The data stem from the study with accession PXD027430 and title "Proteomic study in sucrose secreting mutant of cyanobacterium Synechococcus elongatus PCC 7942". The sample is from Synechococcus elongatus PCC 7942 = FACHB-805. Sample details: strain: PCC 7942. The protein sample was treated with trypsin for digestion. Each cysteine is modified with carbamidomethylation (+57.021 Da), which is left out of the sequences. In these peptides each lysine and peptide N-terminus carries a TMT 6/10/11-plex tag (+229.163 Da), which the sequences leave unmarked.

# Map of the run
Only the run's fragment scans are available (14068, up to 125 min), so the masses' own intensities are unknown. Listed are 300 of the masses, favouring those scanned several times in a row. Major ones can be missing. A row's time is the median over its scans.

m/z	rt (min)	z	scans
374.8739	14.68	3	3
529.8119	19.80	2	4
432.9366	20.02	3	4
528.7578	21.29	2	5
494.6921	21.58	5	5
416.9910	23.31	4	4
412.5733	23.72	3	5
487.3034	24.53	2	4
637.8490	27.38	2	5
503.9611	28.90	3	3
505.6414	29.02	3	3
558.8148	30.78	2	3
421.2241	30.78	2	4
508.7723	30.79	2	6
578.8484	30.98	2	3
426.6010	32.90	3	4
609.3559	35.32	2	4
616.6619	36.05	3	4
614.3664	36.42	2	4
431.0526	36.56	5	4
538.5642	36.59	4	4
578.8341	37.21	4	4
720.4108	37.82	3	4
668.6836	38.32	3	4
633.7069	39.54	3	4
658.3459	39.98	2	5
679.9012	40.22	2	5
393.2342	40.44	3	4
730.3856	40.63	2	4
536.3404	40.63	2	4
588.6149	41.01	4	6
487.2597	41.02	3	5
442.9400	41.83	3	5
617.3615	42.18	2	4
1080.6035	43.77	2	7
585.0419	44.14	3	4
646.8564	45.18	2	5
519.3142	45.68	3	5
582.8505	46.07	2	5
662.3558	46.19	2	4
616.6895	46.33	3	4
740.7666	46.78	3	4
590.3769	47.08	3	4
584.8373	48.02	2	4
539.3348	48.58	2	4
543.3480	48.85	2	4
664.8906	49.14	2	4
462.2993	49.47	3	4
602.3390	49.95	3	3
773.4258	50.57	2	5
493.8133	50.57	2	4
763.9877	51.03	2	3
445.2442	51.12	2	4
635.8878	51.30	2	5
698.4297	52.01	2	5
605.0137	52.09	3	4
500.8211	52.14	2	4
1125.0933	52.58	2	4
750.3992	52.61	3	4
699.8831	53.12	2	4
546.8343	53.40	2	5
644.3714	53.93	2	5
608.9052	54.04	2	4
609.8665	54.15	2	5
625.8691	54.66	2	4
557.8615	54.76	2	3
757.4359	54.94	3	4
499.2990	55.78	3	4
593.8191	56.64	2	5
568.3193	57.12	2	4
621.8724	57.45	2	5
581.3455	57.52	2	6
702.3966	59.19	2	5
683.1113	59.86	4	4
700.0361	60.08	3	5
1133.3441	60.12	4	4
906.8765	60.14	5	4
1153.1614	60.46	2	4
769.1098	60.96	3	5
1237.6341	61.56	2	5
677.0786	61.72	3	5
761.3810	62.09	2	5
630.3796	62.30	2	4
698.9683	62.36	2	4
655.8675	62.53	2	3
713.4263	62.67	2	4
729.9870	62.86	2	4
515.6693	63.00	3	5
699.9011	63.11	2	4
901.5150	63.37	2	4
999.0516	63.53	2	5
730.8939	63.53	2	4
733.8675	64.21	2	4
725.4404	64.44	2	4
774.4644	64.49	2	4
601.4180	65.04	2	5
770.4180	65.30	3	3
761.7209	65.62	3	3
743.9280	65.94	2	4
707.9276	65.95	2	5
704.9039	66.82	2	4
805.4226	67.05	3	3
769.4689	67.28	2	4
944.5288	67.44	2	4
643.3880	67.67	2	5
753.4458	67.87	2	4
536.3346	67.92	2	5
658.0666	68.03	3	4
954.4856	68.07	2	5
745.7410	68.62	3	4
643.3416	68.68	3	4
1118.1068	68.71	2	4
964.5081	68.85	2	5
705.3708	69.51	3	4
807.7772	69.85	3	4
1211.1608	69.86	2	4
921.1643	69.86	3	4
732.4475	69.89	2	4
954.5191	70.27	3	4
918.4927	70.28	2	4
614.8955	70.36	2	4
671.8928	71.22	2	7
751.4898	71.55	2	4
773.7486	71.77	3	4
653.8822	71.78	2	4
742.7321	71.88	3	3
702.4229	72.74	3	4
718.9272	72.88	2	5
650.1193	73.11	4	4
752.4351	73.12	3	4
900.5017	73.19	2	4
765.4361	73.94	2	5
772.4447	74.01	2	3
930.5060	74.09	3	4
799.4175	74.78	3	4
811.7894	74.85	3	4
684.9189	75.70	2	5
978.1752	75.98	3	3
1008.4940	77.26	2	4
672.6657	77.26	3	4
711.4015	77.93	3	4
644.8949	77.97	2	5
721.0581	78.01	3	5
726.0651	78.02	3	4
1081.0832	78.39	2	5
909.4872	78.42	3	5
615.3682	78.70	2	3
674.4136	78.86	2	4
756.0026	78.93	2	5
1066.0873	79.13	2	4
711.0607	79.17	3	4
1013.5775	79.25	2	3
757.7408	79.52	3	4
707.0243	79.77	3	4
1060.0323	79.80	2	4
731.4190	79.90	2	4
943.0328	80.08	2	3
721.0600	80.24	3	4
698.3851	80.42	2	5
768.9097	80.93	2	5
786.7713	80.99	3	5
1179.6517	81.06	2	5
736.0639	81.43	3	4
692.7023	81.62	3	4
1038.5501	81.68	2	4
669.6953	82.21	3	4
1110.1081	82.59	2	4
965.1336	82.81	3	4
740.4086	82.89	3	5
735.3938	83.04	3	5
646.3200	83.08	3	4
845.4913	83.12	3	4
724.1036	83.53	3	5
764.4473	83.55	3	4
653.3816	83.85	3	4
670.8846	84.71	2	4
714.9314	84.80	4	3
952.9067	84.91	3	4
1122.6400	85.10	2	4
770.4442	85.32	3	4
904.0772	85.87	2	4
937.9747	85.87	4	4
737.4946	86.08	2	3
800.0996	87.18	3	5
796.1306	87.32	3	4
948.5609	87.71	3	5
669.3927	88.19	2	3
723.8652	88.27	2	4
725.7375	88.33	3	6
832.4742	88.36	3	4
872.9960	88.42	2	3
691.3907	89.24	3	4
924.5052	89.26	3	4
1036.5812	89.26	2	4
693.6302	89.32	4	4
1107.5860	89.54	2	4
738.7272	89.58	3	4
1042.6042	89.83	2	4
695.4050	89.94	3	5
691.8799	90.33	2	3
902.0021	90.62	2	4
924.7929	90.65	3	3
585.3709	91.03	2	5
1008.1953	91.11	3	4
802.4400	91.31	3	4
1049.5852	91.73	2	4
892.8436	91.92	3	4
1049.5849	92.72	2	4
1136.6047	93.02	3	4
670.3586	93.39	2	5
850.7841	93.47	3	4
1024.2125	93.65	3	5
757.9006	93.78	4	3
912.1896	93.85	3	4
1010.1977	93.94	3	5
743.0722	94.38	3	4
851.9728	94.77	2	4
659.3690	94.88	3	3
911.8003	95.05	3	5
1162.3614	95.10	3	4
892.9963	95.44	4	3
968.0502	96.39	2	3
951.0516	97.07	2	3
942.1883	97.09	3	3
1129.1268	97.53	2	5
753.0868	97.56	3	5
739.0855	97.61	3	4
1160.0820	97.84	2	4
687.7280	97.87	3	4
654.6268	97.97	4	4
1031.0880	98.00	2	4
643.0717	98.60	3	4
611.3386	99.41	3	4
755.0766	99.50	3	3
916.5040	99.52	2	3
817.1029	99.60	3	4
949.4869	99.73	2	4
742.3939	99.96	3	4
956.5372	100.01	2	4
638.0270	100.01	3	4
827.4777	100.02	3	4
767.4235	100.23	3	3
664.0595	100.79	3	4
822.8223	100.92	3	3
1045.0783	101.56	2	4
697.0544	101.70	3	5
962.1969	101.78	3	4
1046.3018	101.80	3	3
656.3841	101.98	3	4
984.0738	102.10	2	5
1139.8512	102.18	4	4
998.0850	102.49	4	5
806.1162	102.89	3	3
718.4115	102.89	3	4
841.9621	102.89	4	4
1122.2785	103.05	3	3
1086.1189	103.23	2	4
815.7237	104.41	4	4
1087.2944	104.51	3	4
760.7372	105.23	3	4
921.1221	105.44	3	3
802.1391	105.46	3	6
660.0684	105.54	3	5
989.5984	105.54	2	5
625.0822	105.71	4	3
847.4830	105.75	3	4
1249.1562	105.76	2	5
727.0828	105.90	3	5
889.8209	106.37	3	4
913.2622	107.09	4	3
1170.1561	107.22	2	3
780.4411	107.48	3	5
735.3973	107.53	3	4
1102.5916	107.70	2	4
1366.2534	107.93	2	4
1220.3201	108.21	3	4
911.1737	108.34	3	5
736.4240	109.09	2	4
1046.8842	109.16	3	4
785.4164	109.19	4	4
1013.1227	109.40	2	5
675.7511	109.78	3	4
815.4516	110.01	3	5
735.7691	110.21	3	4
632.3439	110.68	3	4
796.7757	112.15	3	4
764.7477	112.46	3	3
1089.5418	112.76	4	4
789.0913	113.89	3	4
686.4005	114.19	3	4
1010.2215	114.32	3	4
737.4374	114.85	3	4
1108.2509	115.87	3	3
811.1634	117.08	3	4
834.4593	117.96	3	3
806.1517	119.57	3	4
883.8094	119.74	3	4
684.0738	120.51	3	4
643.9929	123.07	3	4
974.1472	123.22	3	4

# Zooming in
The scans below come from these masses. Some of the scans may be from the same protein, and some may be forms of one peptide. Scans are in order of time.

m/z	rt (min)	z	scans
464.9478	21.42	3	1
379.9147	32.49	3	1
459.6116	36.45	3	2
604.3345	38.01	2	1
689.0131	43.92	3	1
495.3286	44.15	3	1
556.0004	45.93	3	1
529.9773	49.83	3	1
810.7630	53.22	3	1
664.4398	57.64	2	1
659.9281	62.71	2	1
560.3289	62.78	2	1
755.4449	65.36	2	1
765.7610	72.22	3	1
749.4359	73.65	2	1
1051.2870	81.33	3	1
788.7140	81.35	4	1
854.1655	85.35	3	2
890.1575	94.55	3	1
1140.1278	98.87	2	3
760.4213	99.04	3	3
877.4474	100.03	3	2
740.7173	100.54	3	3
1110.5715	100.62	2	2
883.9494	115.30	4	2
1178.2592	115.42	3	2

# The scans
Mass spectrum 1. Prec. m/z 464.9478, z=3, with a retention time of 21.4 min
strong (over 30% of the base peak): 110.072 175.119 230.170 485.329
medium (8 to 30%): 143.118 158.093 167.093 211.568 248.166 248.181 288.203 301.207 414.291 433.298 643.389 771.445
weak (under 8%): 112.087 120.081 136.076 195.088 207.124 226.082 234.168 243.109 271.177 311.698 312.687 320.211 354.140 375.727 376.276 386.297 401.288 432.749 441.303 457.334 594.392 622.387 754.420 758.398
Ions assigned: y1 +R = 175.119; y2 +L = 288.203; y3 +I = 401.288; y5 +NQ = 643.389; y6 +Q = 771.445; b1 +A = 301.207; b2 +I = 414.291; b3 +A = 485.329; b4 +H = 622.387; b4^2+ = 311.698; b5^2+ +Q = 375.727; b6^2+ +N = 432.749; y1-NH3 = 158.093; y2-NH3 = 271.177; y6-NH3 = 754.420; a2 = 386.297; a3 = 457.334; a4 = 594.392; QN internal = 243.109; imm. H = 110.072; imm. R-NH3 = 112.087; cleaved tag = 230.170
Call: AIAHQNQILR
Reliability: 99%
Protein: Glycine dehydrogenase (decarboxylating) (gcvP, Q31LJ2)

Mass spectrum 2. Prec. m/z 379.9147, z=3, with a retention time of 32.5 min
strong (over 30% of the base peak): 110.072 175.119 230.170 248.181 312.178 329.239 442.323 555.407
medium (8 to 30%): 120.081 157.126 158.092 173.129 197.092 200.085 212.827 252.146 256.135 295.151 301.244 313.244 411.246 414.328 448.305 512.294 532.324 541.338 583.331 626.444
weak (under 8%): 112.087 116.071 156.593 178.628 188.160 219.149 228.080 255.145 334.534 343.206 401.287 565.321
Ions assigned: y1 +R = 175.119; y2 +H = 312.178; y2^2+ = 156.593; y3 +V = 411.246; y4 +T = 512.294; y5 +A = 583.331; b1 +V = 329.239; b2 +L = 442.323; b3 +L = 555.407; b4 +A = 626.444; y1-NH3 = 158.092; y2-NH3 = 295.151; y5-H2O = 565.321; a1 = 301.244; a2 = 414.328; imm. H = 110.072; imm. R-NH3 = 112.087; cleaved tag = 230.170
Call: VLLATVHR
Reliability: 99%
Protein: UDP-N-acetylglucosamine 2-epimerase (non-hydrolyzing) (Synpcc7942_0552, Q31QT5)

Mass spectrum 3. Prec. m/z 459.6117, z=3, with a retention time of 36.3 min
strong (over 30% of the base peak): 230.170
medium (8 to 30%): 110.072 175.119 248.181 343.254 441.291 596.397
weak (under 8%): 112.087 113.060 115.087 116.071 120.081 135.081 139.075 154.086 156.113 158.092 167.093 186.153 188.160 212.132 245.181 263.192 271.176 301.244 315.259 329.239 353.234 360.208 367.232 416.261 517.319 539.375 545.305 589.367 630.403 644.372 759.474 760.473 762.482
Ions assigned: y1 +R = 175.119; y4 +AGL = 416.261; y5 +E = 545.305; y6 +V = 644.372; b1 +I = 343.254; b3 +PV = 539.375; b4 +G = 596.397; b5^2+ +H = 367.232; y1-NH3 = 158.092; y2-NH3 = 271.176; a1 = 315.259; imm. H = 110.072; imm. R-NH3 = 112.087; cleaved tag = 230.170
Call: IPVGHVEAGLR
Reliability: 99%
Protein: UDP-N-acetylglucosamine 2-epimerase (non-hydrolyzing) (Synpcc7942_0552, Q31QT5)

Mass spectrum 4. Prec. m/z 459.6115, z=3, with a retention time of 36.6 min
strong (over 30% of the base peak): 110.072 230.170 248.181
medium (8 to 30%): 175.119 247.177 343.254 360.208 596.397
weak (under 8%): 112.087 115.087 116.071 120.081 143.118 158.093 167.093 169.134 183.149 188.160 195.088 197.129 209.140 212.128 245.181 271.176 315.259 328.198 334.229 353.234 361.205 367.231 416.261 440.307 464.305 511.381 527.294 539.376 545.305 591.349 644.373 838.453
The same precursor as scan 3 and at about the same time. The peaks in common include that scan's b1, b3, b4, b5^2+, y1, y4, y5 and y6.
Ions assigned: y1 +R = 175.119; y4 +AGL = 416.261; y5 +E = 545.305; y6 +V = 644.373; y8 +GH = 838.453; b1 +I = 343.254; b2 +P = 440.307; b3 +V = 539.376; b4 +G = 596.397; b5^2+ +H = 367.231; y1-NH3 = 158.093; y2-NH3 = 271.176; y3-NH3 = 328.198; y5-H2O = 527.294; a1 = 315.259; a3 = 511.381; imm. H = 110.072; imm. R-NH3 = 112.087; cleaved tag = 230.170
Call: IPVGHVEAGLR
Reliability: 99%
Protein: UDP-N-acetylglucosamine 2-epimerase (non-hydrolyzing) (Synpcc7942_0552, Q31QT5)

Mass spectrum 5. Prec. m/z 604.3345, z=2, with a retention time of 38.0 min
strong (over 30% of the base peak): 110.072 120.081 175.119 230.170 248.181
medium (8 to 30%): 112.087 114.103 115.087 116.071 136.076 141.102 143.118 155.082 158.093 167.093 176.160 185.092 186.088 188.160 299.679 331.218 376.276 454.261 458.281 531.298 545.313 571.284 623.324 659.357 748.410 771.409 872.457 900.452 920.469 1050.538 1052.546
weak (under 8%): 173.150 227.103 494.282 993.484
Ions assigned: y1 +R = 175.119; y7 = 748.410; b1 +T = 331.218; b3 +EA = 531.298; b5 +AG = 659.357; b7 +FN = 920.469; y1-NH3 = 158.093; imm. R-NH3 = 112.087; imm. F = 120.081; cleaved tag = 230.170
Call: TEAAGFNLR
Reliability: 99%
Protein: Glycine dehydrogenase (decarboxylating) (gcvP, Q31LJ2)

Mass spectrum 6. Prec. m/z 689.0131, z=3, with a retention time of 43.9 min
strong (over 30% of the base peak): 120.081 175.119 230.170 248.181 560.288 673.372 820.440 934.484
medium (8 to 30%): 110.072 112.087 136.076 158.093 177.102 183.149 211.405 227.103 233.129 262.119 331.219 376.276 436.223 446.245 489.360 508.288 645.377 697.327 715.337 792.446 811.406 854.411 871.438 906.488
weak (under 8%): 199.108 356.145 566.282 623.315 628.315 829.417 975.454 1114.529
Ions assigned: y1 +R = 175.119; y7 = 871.438; y7^2+ = 436.223; y9^2+ +PY = 566.282; b1 +T = 331.219; b2 +D = 446.245; b3 +N = 560.288; b4 +L = 673.372; b5 +F = 820.440; b6 +N = 934.484; y1-NH3 = 158.093; y5-NH3 = 628.315; y7-NH3 = 854.411; y9-NH3 = 1114.529; a4 = 645.377; a5 = 792.446; a6 = 906.488; PE-CO internal = 199.108; PE internal = 227.103; FN internal = 262.119; PEE internal = 356.145; PEEANR internal = 697.327; imm. R-NH3 = 112.087; imm. F = 120.081; imm. Y = 136.076; cleaved tag = 230.170
Call: TDNLFNPYPEEANRR
Reliability: 99%
Protein: UDP-N-acetylglucosamine 2-epimerase (non-hydrolyzing) (Synpcc7942_0552, Q31QT5)

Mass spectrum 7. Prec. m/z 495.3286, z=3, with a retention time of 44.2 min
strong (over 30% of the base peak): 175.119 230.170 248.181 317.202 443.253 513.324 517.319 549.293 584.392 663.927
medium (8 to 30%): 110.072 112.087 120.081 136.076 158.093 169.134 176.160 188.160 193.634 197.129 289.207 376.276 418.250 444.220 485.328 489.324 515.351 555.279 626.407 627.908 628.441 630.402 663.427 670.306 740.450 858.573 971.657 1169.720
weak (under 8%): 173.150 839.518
Ions assigned: y1 +R = 175.119; y5 = 858.573; y6 +L = 971.657; y8^2+ +PV = 584.392; b1 +S = 317.202; b3 +PV = 513.324; b4 +L = 626.407; b5 +N = 740.450; b6 +V = 839.518; y1-NH3 = 158.093; y2-NH3 = 515.351; a1 = 289.207; a3 = 485.328; precursor-H2O^3+ = 489.324; imm. R-NH3 = 112.087; cleaved tag = 230.170
Call: SPVLNVLKR
Reliability: 99%
Protein: Magnesium protoporphyrin IX methyltransferase (sek0031, Q8GMR1)

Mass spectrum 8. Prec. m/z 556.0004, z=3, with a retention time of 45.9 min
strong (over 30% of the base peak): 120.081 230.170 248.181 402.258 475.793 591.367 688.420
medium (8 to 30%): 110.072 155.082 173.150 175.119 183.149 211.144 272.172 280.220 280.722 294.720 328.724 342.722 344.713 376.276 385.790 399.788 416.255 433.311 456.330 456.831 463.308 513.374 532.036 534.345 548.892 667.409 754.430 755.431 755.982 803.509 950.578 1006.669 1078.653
Ions assigned: y1 +K = 376.276; y2 +S = 463.308; y3 +A = 534.345; y4 +G = 591.367; y5 +P = 688.420; y5^2+ = 344.713; b4^2+ = 342.722; b5^2+ +F = 416.255; b4-NH3 = 667.409; imm. F = 120.081; cleaved tag = 230.170
Call: RIGQFFPGASK
Reliability: 99%
Protein: Magnesium protoporphyrin IX methyltransferase (sek0031, Q8GMR1)

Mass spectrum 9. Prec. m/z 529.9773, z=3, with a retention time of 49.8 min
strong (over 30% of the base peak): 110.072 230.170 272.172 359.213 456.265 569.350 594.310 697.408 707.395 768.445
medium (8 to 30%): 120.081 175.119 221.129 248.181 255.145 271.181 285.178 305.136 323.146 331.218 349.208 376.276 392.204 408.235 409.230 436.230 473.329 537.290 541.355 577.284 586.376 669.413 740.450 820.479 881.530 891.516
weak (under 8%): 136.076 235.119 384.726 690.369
Ions assigned: y1 +R = 175.119; y2 +P = 272.172; y3 +H = 409.230; y4 +Q = 537.290; y5 +G = 594.310; y6 +L = 707.395; y7 +L = 820.479; y8 +A = 891.516; b1 +E = 359.213; b2 +P = 456.265; b3 +L = 569.350; b4 +Q = 697.408; b5 +A = 768.445; b6 +L = 881.530; y2-NH3 = 255.145; y3-NH3 = 392.204; y5-NH3 = 577.284; y6-NH3 = 690.369; a1 = 331.218; a3 = 541.355; a4 = 669.413; a5 = 740.450; HP internal = 235.119; GQH internal = 323.146; LGQH internal = 436.230; imm. H = 110.072; cleaved tag = 230.170
Call: EPLQALLGQHPR
Reliability: 99%
Protein: UDP-N-acetylglucosamine 2-epimerase (non-hydrolyzing) (Synpcc7942_0552, Q31QT5)

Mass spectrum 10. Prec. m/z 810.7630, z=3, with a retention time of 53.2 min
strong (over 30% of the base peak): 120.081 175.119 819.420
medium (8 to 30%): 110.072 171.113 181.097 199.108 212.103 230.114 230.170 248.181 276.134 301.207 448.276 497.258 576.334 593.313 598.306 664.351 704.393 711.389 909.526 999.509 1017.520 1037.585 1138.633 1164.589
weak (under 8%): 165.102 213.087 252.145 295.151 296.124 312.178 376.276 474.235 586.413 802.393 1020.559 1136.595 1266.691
Ions assigned: y1 +R = 175.119; y2 +H = 312.178; y4 +GQ = 497.258; y5 +T = 598.306; y6 +L = 711.389; y8 +VV = 909.526; y9 +Q = 1037.585; y10 +T = 1138.633; y11 +Q = 1266.691; b1 +A = 301.207; b2 +F = 448.276; b3 +Q = 576.334; b4 +Q = 704.393; b5 +D = 819.420; b7 +PT = 1017.520; b8 +F = 1164.589; y2-NH3 = 295.151; y9-NH3 = 1020.559; b5-NH3 = 802.393; b7-H2O = 999.509; a8 = 1136.595; PT-CO internal = 171.113; PT-H2O internal = 181.097; PT internal = 199.108; QT-H2O internal = 212.103; DP internal = 213.087; QT internal = 230.114; FQ internal = 276.134; PTFQ internal = 474.235; imm. H = 110.072; imm. F = 120.081; cleaved tag = 230.170
Call: AFQQDPTFQTQVVLTGQHR
Reliability: 99%
Protein: UDP-N-acetylglucosamine 2-epimerase (non-hydrolyzing) (Synpcc7942_0552, Q31QT5)

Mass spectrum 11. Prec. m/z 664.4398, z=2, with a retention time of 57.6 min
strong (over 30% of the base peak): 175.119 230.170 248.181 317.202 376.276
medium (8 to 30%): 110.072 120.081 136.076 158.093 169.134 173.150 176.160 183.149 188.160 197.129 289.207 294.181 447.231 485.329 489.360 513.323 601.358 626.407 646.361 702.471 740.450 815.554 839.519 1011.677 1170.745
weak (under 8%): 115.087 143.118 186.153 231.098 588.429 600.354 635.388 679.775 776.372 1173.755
Compared with scan 7, this peptide measures about 156.10 Da lighter. Recurring here: that scan's b1, b3, b4, b5 and b6. Shifted by that mass: that scan's y5 to 702.471 (y4 here), y6 to 815.554 (y5 here).
Ions assigned: y1 +K = 376.276; y2 +L = 489.360; y3 +V = 588.429; y4 +N = 702.471; y5 +L = 815.554; y7 +PV = 1011.677; b1 +S = 317.202; b3 +PV = 513.323; b4 +L = 626.407; b5 +N = 740.450; b6 +V = 839.519; a1 = 289.207; a3 = 485.329; cleaved tag = 230.170
Call: SPVLNVLK
Reliability: 99%
Protein: Magnesium protoporphyrin IX methyltransferase (sek0031, Q8GMR1)

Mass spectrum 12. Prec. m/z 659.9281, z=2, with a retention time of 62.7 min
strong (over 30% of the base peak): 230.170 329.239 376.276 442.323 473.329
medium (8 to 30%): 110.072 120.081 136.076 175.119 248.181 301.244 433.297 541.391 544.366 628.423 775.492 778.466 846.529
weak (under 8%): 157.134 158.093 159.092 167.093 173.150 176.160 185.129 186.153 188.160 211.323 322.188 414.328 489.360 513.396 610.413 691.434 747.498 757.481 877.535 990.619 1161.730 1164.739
Ions assigned: y1 +K = 376.276; y2 +P = 473.329; y3 +A = 544.366; y4 +F = 691.434; y5 +S = 778.466; y6 +V = 877.535; y7 +L = 990.619; b1 +V = 329.239; b2 +L = 442.323; b3 +V = 541.391; b4 +S = 628.423; b5 +F = 775.492; b6 +A = 846.529; b4-H2O = 610.413; b5-H2O = 757.481; a1 = 301.244; a2 = 414.328; a3 = 513.396; a5 = 747.498; imm. F = 120.081; cleaved tag = 230.170
Call: VLVSFAPK
Reliability: 99%
Protein: Magnesium protoporphyrin IX methyltransferase (sek0031, Q8GMR1)

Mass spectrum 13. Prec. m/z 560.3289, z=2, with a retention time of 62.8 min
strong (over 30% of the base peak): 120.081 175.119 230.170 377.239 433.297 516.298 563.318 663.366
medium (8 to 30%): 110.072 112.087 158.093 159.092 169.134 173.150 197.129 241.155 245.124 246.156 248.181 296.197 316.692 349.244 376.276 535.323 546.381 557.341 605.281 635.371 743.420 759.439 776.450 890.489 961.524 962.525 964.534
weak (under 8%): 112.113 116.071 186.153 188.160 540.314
Ions assigned: y1 +R = 175.119; y5 = 557.341; y6 +W = 743.420; b1 +F = 377.239; b2 +W = 563.318; b4 +PV = 759.439; y1-NH3 = 158.093; y2-NH3 = 245.124; y5-NH3 = 540.314; a1 = 349.244; a2 = 535.323; PVV internal = 296.197; imm. R-NH3 = 112.087; imm. F = 120.081; imm. W = 159.092; cleaved tag = 230.170
Call: FWPVVSR
Reliability: 99%
Protein: Glycine dehydrogenase (decarboxylating) (gcvP, Q31LJ2)

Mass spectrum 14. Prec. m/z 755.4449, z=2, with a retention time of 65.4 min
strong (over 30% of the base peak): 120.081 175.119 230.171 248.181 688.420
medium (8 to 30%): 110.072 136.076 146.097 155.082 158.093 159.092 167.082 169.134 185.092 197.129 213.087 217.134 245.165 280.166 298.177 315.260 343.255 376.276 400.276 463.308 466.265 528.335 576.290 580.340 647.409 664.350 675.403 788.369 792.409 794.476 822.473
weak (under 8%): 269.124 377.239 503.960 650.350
Compared with scan 8, this peptide measures about 156.10 Da lighter. Shared peaks include that scan's y1, y2 and y5.
Ions assigned: y1 +K = 376.276; y2 +S = 463.308; y5 +PGA = 688.420; b1 +I = 343.255; b2 +G = 400.276; b3 +Q = 528.335; b4 +F = 675.403; b5 +F = 822.473; a1 = 315.260; a4 = 647.409; a5 = 794.476; imm. F = 120.081; cleaved tag = 230.171
Call: IGQFFPGASK
Reliability: 99%
Protein: Magnesium protoporphyrin IX methyltransferase (sek0031, Q8GMR1)

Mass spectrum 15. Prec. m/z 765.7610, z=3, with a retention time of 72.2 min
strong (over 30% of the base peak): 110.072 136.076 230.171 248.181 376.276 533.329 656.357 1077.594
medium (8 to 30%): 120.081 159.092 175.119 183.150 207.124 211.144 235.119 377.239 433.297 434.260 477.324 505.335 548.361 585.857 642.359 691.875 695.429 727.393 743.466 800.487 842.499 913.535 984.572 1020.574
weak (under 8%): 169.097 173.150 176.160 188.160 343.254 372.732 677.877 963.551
Ions assigned: y1 +K = 376.276; y2 +T = 477.324; y3 +A = 548.361; y4 +F = 695.429; y5 +F = 842.499; y6 +A = 913.535; y7 +A = 984.572; b1 +F = 377.239; b2 +G = 434.260; b3 +V = 533.329; b5 +PL = 743.466; b6 +G = 800.487; b7 +Y = 963.551; b8 +G = 1020.574; b9 +G = 1077.594; b11^2+ +PH = 656.357; b12^2+ +A = 691.875; b13^2+ +A = 727.393; a3 = 505.335; PL-CO internal = 183.150; PH-CO internal = 207.124; PL internal = 211.144; PH internal = 235.119; imm. H = 110.072; imm. F = 120.081; imm. Y = 136.076; cleaved tag = 230.171
Call: FGVPLGYGGPHAAFFATK
Reliability: 99%
Protein: Glycine dehydrogenase (decarboxylating) (gcvP, Q31LJ2)

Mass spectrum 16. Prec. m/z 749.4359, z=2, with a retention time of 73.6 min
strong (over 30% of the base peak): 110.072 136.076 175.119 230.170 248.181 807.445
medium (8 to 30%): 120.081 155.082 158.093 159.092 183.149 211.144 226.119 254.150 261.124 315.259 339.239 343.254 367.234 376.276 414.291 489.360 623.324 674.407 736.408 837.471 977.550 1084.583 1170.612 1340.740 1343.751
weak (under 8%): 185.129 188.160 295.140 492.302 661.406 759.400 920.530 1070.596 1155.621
Ions assigned: y1 +R = 175.119; y5 = 661.406; y8 +PYY = 1084.583; y9 +A = 1155.621; b1 +L = 343.254; b2 +A = 414.291; b4 +PY = 674.407; b5 +Y = 837.471; y1-NH3 = 158.093; y6-NH3 = 807.445; a1 = 315.259; imm. Y = 136.076; cleaved tag = 230.170
Call: LAPYYPILYR
Reliability: 99%
Protein: Glycine dehydrogenase (decarboxylating) (gcvP, Q31LJ2)

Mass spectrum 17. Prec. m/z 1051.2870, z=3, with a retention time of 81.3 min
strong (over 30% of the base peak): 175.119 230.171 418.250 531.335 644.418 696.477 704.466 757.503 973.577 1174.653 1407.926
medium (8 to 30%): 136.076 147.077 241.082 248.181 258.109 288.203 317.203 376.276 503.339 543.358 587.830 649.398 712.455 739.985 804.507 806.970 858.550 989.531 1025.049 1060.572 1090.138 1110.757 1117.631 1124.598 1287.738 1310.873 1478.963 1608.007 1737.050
Ions assigned: y1 +R = 175.119; y2 +L = 288.203; y6 = 696.477; y8 +GK = 1110.757; y10 +SL = 1310.873; y11 +P = 1407.926; y11^2+ = 704.466; y12 +A = 1478.963; y12^2+ = 739.985; y13 +E = 1608.007; y13^2+ = 804.507; y14 +E = 1737.050; y19^2+ = 1090.138; b1 +S = 317.203; b2 +T = 418.250; b3 +L = 531.335; b4 +L = 644.418; b5 +L = 757.503; b6 +T = 858.550; b7 +D = 973.577; b9 +SG = 1117.631; b10 +G = 1174.653; b11 +L = 1287.738; a3 = 503.339; QE internal = 258.109; PSLGK internal = 712.455; cleaved tag = 230.171
Call: STLLLTDSGGLQEEAPSLGKPVLVLR
Reliability: 99%
Protein: UDP-N-acetylglucosamine 2-epimerase (non-hydrolyzing) (Synpcc7942_0552, Q31QT5)

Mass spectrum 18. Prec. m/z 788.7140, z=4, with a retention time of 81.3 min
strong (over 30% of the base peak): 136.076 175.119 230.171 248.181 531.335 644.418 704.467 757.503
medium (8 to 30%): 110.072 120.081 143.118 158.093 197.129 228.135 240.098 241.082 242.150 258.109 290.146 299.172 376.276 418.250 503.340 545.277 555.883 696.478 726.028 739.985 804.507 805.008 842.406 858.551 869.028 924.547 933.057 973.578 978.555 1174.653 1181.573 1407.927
Same neutral mass as scan 17, in a different charge state and at about the same time. Shared peaks include that scan's b7, b10, y1, y6, y11, y11^2+, y12^2+ and y13^2+.
Ions assigned: y1 +R = 175.119; y6 = 696.478; y8^2+ +GK = 555.883; y11 +PSL = 1407.927; y11^2+ = 704.467; y12^2+ +A = 739.985; y13^2+ +E = 804.507; y14^2+ +E = 869.028; y15^2+ +Q = 933.057; b2 +ST = 418.250; b3 +L = 531.335; b4 +L = 644.418; b5 +L = 757.503; b6 +T = 858.551; b7 +D = 973.578; b10 +SGG = 1174.653; y1-NH3 = 158.093; y15-NH3^2+ = 924.547; a3 = 503.340; PV internal = 197.129; GGL internal = 228.135; QE-H2O internal = 240.098; LQ internal = 242.150; QE internal = 258.109; GLQ internal = 299.172; cleaved tag = 230.171; y13^2+ isotope = 805.008
Call: STLLLTDSGGLQEEAPSLGKPVLVLR
Reliability: 99%
Protein: UDP-N-acetylglucosamine 2-epimerase (non-hydrolyzing) (Synpcc7942_0552, Q31QT5)

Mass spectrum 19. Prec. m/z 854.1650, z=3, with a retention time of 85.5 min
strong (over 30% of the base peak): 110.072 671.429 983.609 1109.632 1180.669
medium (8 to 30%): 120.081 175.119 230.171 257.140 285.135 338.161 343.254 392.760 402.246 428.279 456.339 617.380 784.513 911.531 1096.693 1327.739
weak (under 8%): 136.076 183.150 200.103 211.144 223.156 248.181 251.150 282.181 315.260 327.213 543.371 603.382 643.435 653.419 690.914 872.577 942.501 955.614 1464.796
Ions assigned: y1 +R = 175.119; y3 +NL = 402.246; y8 = 911.531; y10 +PT = 1109.632; y11 +A = 1180.669; y12 +F = 1327.739; y13 +H = 1464.796; b1 +L = 343.254; b2 +I = 456.339; b3 +S = 543.371; b4 +Q = 671.429; b5 +I = 784.513; b7 +AQ = 983.609; b8 +L = 1096.693; b9^2+ +H = 617.380; b10^2+ +F = 690.914; y4-H2O^2+ = 257.140; b4-H2O = 653.419; a1 = 315.260; a4 = 643.435; a7 = 955.614; PL-CO internal = 183.150; AQ internal = 200.103; PL internal = 211.144; LH-CO internal = 223.156; LH internal = 251.150; PLA internal = 282.181; HF internal = 285.135; imm. H = 110.072; imm. F = 120.081; cleaved tag = 230.171
Call: LISQIAQLHFAPTPLAVENLR
Reliability: 99%
Protein: UDP-N-acetylglucosamine 2-epimerase (non-hydrolyzing) (Synpcc7942_0552, Q31QT5)

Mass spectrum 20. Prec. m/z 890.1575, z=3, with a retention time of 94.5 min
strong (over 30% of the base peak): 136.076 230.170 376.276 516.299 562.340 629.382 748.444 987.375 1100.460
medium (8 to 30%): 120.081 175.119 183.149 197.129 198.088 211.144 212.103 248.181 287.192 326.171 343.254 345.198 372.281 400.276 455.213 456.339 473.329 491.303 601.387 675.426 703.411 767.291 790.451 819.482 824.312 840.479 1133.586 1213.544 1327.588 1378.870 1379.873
Ions assigned: y1 +R = 175.119; y7 = 703.411; y11 = 1133.586; b3 +ASQ = 516.299; b4 +I = 629.382; b6 +PN = 840.479; a4 = 601.387; cleaved tag = 230.170
Call: ASQIPNLNNIQLEVSDLASLSGR
Reliability: 90%
Protein: Magnesium protoporphyrin IX methyltransferase (sek0031, Q8GMR1)

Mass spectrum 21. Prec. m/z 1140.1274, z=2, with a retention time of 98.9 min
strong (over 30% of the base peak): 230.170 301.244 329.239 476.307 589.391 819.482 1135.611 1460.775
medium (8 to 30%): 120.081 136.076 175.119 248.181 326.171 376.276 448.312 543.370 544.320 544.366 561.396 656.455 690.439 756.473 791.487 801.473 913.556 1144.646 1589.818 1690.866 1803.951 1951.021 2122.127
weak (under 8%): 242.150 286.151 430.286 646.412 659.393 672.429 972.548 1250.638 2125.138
Ions assigned: y1 +R = 175.119; y5 = 544.320; y7 +LV = 756.473; y9 +SE = 972.548; y10 +Y = 1135.611; y11 +D = 1250.638; y13 +PL = 1460.775; y14 +E = 1589.818; y15 +T = 1690.866; y16 +L = 1803.951; y17 +F = 1951.021; b1 +V = 329.239; b2 +F = 476.307; b3 +L = 589.391; b4 +T = 690.439; b5 +E = 819.482; b8 +PLD = 1144.646; y2-NH3 = 286.151; b4-H2O = 672.429; b5-H2O = 801.473; a1 = 301.244; a2 = 448.312; a3 = 561.396; a5 = 791.487; IQ internal = 242.150; PLD internal = 326.171; imm. F = 120.081; imm. Y = 136.076; cleaved tag = 230.170
Call: VFLTEPLDYSELVGAIQR
Reliability: 99%
Protein: UDP-N-acetylglucosamine 2-epimerase (non-hydrolyzing) (Synpcc7942_0552, Q31QT5)

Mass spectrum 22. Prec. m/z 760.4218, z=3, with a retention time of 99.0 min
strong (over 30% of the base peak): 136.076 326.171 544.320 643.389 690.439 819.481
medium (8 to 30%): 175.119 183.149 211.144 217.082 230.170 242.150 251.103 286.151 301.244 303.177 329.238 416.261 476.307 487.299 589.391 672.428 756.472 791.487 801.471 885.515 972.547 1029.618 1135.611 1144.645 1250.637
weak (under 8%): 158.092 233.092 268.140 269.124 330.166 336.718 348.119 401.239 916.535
The same neutral mass as scan 21, at another charge and at about the same time. The peaks in common include scan 21's b5, b8, y1, y5, y7, y9, y10 and y11.
Ions assigned: y1 +R = 175.119; y2 +Q = 303.177; y3 +I = 416.261; y4 +A = 487.299; y5 +G = 544.320; y6 +V = 643.389; y7 +L = 756.472; y8 +E = 885.515; y9 +S = 972.547; y10 +Y = 1135.611; y11 +D = 1250.637; b1 +V = 329.238; b2 +F = 476.307; b3 +L = 589.391; b4 +T = 690.439; b5 +E = 819.481; b6 +P = 916.535; b7 +L = 1029.618; b8 +D = 1144.645; y1-NH3 = 158.092; y2-NH3 = 286.151; b4-H2O = 672.428; b5-H2O = 801.471; a1 = 301.244; a5 = 791.487; PL-CO internal = 183.149; PL internal = 211.144; SE internal = 217.082; YS-H2O internal = 233.092; IQ internal = 242.150; YS internal = 251.103; PLD internal = 326.171; SEL internal = 330.166; imm. Y = 136.076; cleaved tag = 230.170
Call: VFLTEPLDYSELVGAIQR
Reliability: 99%
Protein: UDP-N-acetylglucosamine 2-epimerase (non-hydrolyzing) (Synpcc7942_0552, Q31QT5)

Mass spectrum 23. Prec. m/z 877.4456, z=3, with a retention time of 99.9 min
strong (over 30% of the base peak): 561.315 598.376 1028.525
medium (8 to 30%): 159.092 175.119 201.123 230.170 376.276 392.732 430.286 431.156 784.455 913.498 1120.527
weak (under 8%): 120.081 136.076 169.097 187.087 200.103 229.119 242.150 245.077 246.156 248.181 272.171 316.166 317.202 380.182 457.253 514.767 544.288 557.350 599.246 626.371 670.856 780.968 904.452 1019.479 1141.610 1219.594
Ions assigned: y1 +R = 175.119; y2 +A = 246.156; y5 +PAF = 561.315; y8 +EVD = 904.452; y9 +D = 1019.479; y10 +T = 1120.527; y11 +V = 1219.594; b1 +S = 317.202; b2 +L = 430.286; b4 +PA = 598.376; b5 +W = 784.455; b6 +E = 913.498; b7 +D = 1028.525; b8 +L = 1141.610; y5-NH3 = 544.288; PA internal = 169.097; QA internal = 200.103; VT internal = 201.123; DL internal = 229.119; LQ internal = 242.150; ED internal = 245.077; PAF internal = 316.166; WED internal = 431.156; PAWED internal = 599.246; imm. F = 120.081; imm. W = 159.092; cleaved tag = 230.170
Call: SLPAWEDLQAAVTDEVDPAFAR
Reliability: 99%
Protein: Glycine dehydrogenase (decarboxylating) (gcvP, Q31LJ2)

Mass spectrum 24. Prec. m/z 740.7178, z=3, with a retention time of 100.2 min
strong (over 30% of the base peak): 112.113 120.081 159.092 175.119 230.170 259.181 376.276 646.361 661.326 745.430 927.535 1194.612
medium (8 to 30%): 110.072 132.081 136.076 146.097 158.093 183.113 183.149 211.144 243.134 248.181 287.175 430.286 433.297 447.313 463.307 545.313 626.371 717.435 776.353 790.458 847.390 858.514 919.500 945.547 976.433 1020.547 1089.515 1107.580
Ions assigned: y1 +R = 175.119; y6 = 661.326; y7 +D = 776.353; y8 +A = 847.390; y9 +E = 976.433; y10 +L = 1089.515; b2 +TV = 430.286; b3 +D = 545.313; b4 +T = 646.361; b5 +V = 745.430; b6 +L = 858.514; b7 +S = 945.547; y1-NH3 = 158.093; b7-H2O = 927.535; a5 = 717.435; LE internal = 243.134; imm. W = 159.092; cleaved tag = 230.170
Call: TVDTVLSWLEADGNLSDR
Reliability: 99%
Protein: Magnesium protoporphyrin IX methyltransferase (sek0031, Q8GMR1)

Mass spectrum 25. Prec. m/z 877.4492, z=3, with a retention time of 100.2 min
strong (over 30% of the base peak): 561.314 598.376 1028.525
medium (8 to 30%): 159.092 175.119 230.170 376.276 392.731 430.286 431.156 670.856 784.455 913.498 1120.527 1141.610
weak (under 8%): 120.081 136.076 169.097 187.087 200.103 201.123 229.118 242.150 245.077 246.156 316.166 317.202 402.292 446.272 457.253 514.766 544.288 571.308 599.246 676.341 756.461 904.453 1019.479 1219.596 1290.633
The same precursor as scan 23 and at about the same time. Recurring here: scan 23's b8, y1, y2, y5, y8, y9, y10 and y11.
Ions assigned: y1 +R = 175.119; y2 +A = 246.156; y5 +PAF = 561.314; y6 +D = 676.341; y8 +EV = 904.453; y9 +D = 1019.479; y10 +T = 1120.527; y11 +V = 1219.596; y12 +A = 1290.633; b1 +S = 317.202; b2 +L = 430.286; b4 +PA = 598.376; b5 +W = 784.455; b6 +E = 913.498; b7 +D = 1028.525; b8 +L = 1141.610; y5-NH3 = 544.288; a2 = 402.292; a5 = 756.461; PA internal = 169.097; QA internal = 200.103; VT internal = 201.123; DL internal = 229.118; LQ internal = 242.150; ED internal = 245.077; PAF internal = 316.166; WED internal = 431.156; PAWED internal = 599.246; imm. F = 120.081; imm. W = 159.092; cleaved tag = 230.170
Call: SLPAWEDLQAAVTDEVDPAFAR
Reliability: 99%
Protein: Glycine dehydrogenase (decarboxylating) (gcvP, Q31LJ2)

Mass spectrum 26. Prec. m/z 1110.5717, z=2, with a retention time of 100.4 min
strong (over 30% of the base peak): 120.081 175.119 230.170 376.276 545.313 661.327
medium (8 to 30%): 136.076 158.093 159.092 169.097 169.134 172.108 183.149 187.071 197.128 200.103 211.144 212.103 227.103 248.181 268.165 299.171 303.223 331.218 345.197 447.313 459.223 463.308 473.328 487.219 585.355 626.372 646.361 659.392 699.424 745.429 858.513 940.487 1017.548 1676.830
Same neutral mass as scan 24, at another charge and at about the same time. The peaks in common include scan 24's b3, b4, b5, b6, y1 and y6.
Ions assigned: y1 +R = 175.119; y6 = 661.327; b1 +T = 331.218; b3 +VD = 545.313; b4 +T = 646.361; b5 +V = 745.429; b6 +L = 858.513; y1-NH3 = 158.093; a1 = 303.223; imm. W = 159.092; cleaved tag = 230.170
Call: TVDTVLSWLEADGNLSDR
Reliability: 90%
Protein: Magnesium protoporphyrin IX methyltransferase (sek0031, Q8GMR1)

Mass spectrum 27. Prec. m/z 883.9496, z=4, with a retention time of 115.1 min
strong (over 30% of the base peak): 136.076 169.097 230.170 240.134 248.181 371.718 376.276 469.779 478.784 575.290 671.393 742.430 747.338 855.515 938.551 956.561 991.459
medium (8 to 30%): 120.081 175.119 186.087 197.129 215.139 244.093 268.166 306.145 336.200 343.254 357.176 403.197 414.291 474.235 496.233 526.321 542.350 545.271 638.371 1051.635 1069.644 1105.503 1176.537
Ions assigned: y1 +R = 175.119; y6 = 575.290; y8 +GD = 747.338; y10 +PF = 991.459; y10^2+ = 496.233; y11 +N = 1105.503; y12 +A = 1176.537; b1 +I = 343.254; b2 +A = 414.291; b3 +Q = 542.350; b4 +E = 671.393; b5 +A = 742.430; b6 +L = 855.515; b7 +T = 956.561; b8 +L = 1069.644; b7-H2O = 938.551; b8-H2O = 1051.635; PA internal = 169.097; AN internal = 186.087; LT-H2O internal = 197.129; LT internal = 215.139; PAA internal = 240.134; QD internal = 244.093; AAY internal = 306.145; LQD internal = 357.176; PAAY internal = 403.197; PAAYA internal = 474.235; PAAYAA internal = 545.271; imm. F = 120.081; imm. Y = 136.076; cleaved tag = 230.170
Call: IAQEALTLLQDPAAYAAMANAANPFGDGQASGR
Reliability: 90%
Protein: UDP-N-acetylglucosamine 2-epimerase (non-hydrolyzing) (Synpcc7942_0552, Q31QT5)

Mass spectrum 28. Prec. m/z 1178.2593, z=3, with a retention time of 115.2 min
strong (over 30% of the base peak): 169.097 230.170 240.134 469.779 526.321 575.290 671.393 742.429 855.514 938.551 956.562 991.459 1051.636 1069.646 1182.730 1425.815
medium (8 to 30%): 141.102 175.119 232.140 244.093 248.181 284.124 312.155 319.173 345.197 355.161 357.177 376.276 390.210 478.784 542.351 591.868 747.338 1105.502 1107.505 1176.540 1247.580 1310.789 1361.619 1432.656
The same neutral mass as scan 27, at another charge and at about the same time. The peaks in common include scan 27's b7, b8, y1, y6, y8, y10, y11 and y12.
Ions assigned: y1 +R = 175.119; y2 +G = 232.140; y3 +S = 319.173; y4 +A = 390.210; y6 +GQ = 575.290; y8 +GD = 747.338; y10 +PF = 991.459; y11 +N = 1105.502; y12 +A = 1176.540; y13 +A = 1247.580; y14 +N = 1361.619; y15 +A = 1432.656; b3 +IAQ = 542.351; b4 +E = 671.393; b5 +A = 742.429; b6 +L = 855.514; b7 +T = 956.562; b8 +L = 1069.646; b9 +L = 1182.730; b10 +Q = 1310.789; b11 +D = 1425.815; b7-H2O = 938.551; b8-H2O = 1051.636; PA-CO internal = 141.102; PA internal = 169.097; PAA internal = 240.134; QD internal = 244.093; DPA internal = 284.124; DPAA internal = 355.161; LQD internal = 357.177; cleaved tag = 230.170
Call: IAQEALTLLQDPAAYAAMANAANPFGDGQASGR
Reliability: 99%
Protein: UDP-N-acetylglucosamine 2-epimerase (non-hydrolyzing) (Synpcc7942_0552, Q31QT5)

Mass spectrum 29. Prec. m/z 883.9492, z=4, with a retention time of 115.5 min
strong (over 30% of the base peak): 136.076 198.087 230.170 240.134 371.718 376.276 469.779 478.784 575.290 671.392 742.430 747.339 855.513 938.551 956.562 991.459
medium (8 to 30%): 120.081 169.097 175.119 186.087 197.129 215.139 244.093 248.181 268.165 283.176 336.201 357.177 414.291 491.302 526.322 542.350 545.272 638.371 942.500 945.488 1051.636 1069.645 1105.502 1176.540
Same precursor as scan 27 and at about the same time. Shared peaks include that scan's b7, b8, y1, y6, y8, y10, y11 and y12.
Ions assigned: y1 +R = 175.119; y6 = 575.290; y8 +GD = 747.339; y10 +PF = 991.459; y11 +N = 1105.502; y12 +A = 1176.540; b2 +IA = 414.291; b3 +Q = 542.350; b4 +E = 671.392; b5 +A = 742.430; b6 +L = 855.513; b7 +T = 956.562; b8 +L = 1069.645; b7-H2O = 938.551; b8-H2O = 1051.636; PA internal = 169.097; AN internal = 186.087; LT-H2O internal = 197.129; LT internal = 215.139; PAA internal = 240.134; QD internal = 244.093; LQD internal = 357.177; PAAYAA internal = 545.272; imm. F = 120.081; imm. Y = 136.076; cleaved tag = 230.170
Call: IAQEALTLLQDPAAYAAMANAANPFGDGQASGR
Reliability: 90%
Protein: UDP-N-acetylglucosamine 2-epimerase (non-hydrolyzing) (Synpcc7942_0552, Q31QT5)

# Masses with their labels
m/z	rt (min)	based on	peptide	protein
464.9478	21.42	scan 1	AIAHQNQILR	gcvP
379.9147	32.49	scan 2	VLLATVHR	UDP-N-acetylglucosamine 2-epimerase (non-hydrolyzing) (Q31QT5)
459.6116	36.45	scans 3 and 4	IPVGHVEAGLR	UDP-N-acetylglucosamine 2-epimerase (non-hydrolyzing) (Q31QT5)
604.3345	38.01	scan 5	TEAAGFNLR	gcvP
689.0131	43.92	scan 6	TDNLFNPYPEEANRR	UDP-N-acetylglucosamine 2-epimerase (non-hydrolyzing) (Q31QT5)
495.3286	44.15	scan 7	SPVLNVLKR	Magnesium protoporphyrin IX methyltransferase (Q8GMR1)
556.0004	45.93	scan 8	RIGQFFPGASK	Magnesium protoporphyrin IX methyltransferase (Q8GMR1)
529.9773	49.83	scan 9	EPLQALLGQHPR	UDP-N-acetylglucosamine 2-epimerase (non-hydrolyzing) (Q31QT5)
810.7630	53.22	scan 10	AFQQDPTFQTQVVLTGQHR	UDP-N-acetylglucosamine 2-epimerase (non-hydrolyzing) (Q31QT5)
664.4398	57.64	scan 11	SPVLNVLK	Magnesium protoporphyrin IX methyltransferase (Q8GMR1)
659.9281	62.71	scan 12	VLVSFAPK	Magnesium protoporphyrin IX methyltransferase (Q8GMR1)
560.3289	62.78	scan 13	FWPVVSR	gcvP
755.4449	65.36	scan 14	IGQFFPGASK	Magnesium protoporphyrin IX methyltransferase (Q8GMR1)
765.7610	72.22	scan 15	FGVPLGYGGPHAAFFATK	gcvP
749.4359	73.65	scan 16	LAPYYPILYR	gcvP
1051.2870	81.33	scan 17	STLLLTDSGGLQEEAPSLGKPVLVLR	UDP-N-acetylglucosamine 2-epimerase (non-hydrolyzing) (Q31QT5)
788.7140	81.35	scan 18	STLLLTDSGGLQEEAPSLGKPVLVLR	UDP-N-acetylglucosamine 2-epimerase (non-hydrolyzing) (Q31QT5)
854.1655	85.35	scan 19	LISQIAQLHFAPTPLAVENLR	UDP-N-acetylglucosamine 2-epimerase (non-hydrolyzing) (Q31QT5)
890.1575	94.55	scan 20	ASQIPNLNNIQLEVSDLASLSGR	Magnesium protoporphyrin IX methyltransferase (Q8GMR1)
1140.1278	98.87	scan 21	VFLTEPLDYSELVGAIQR	UDP-N-acetylglucosamine 2-epimerase (non-hydrolyzing) (Q31QT5)
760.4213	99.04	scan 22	VFLTEPLDYSELVGAIQR	UDP-N-acetylglucosamine 2-epimerase (non-hydrolyzing) (Q31QT5)
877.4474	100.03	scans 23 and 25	SLPAWEDLQAAVTDEVDPAFAR	gcvP
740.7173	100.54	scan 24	TVDTVLSWLEADGNLSDR	Magnesium protoporphyrin IX methyltransferase (Q8GMR1)
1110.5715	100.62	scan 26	TVDTVLSWLEADGNLSDR	Magnesium protoporphyrin IX methyltransferase (Q8GMR1)
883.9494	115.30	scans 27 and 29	IAQEALTLLQDPAAYAAMANAANPFGDGQASGR	UDP-N-acetylglucosamine 2-epimerase (non-hydrolyzing) (Q31QT5)
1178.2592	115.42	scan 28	IAQEALTLLQDPAAYAAMANAANPFGDGQASGR	UDP-N-acetylglucosamine 2-epimerase (non-hydrolyzing) (Q31QT5)

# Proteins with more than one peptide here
- Scans 1, 5, 13, 15, 16, 23 and 25: 6 peptides of Glycine dehydrogenase (decarboxylating) (gcvP, Q31LJ2). These scans cover residues 67-76, 266-283, 398-406, 438-459, 787-796 and 924-930 of its 953 residues.
- Scans 2, 3, 4, 6, 9, 10, 17, 18, 19, 21, 22, 27, 28 and 29: 9 peptides of UDP-N-acetylglucosamine 2-epimerase (non-hydrolyzing) (Synpcc7942_0552, Q31QT5). These scans cover residues 27-45, 116-162, 203-210, 249-304 and 328-360 of its 372 residues.
- Scans 7, 8, 11, 12, 14, 20, 24 and 26: 7 peptides of Magnesium protoporphyrin IX methyltransferase (sek0031, Q8GMR1). These scans cover residues 45-62, 103-125 and 158-184 of its 239 residues.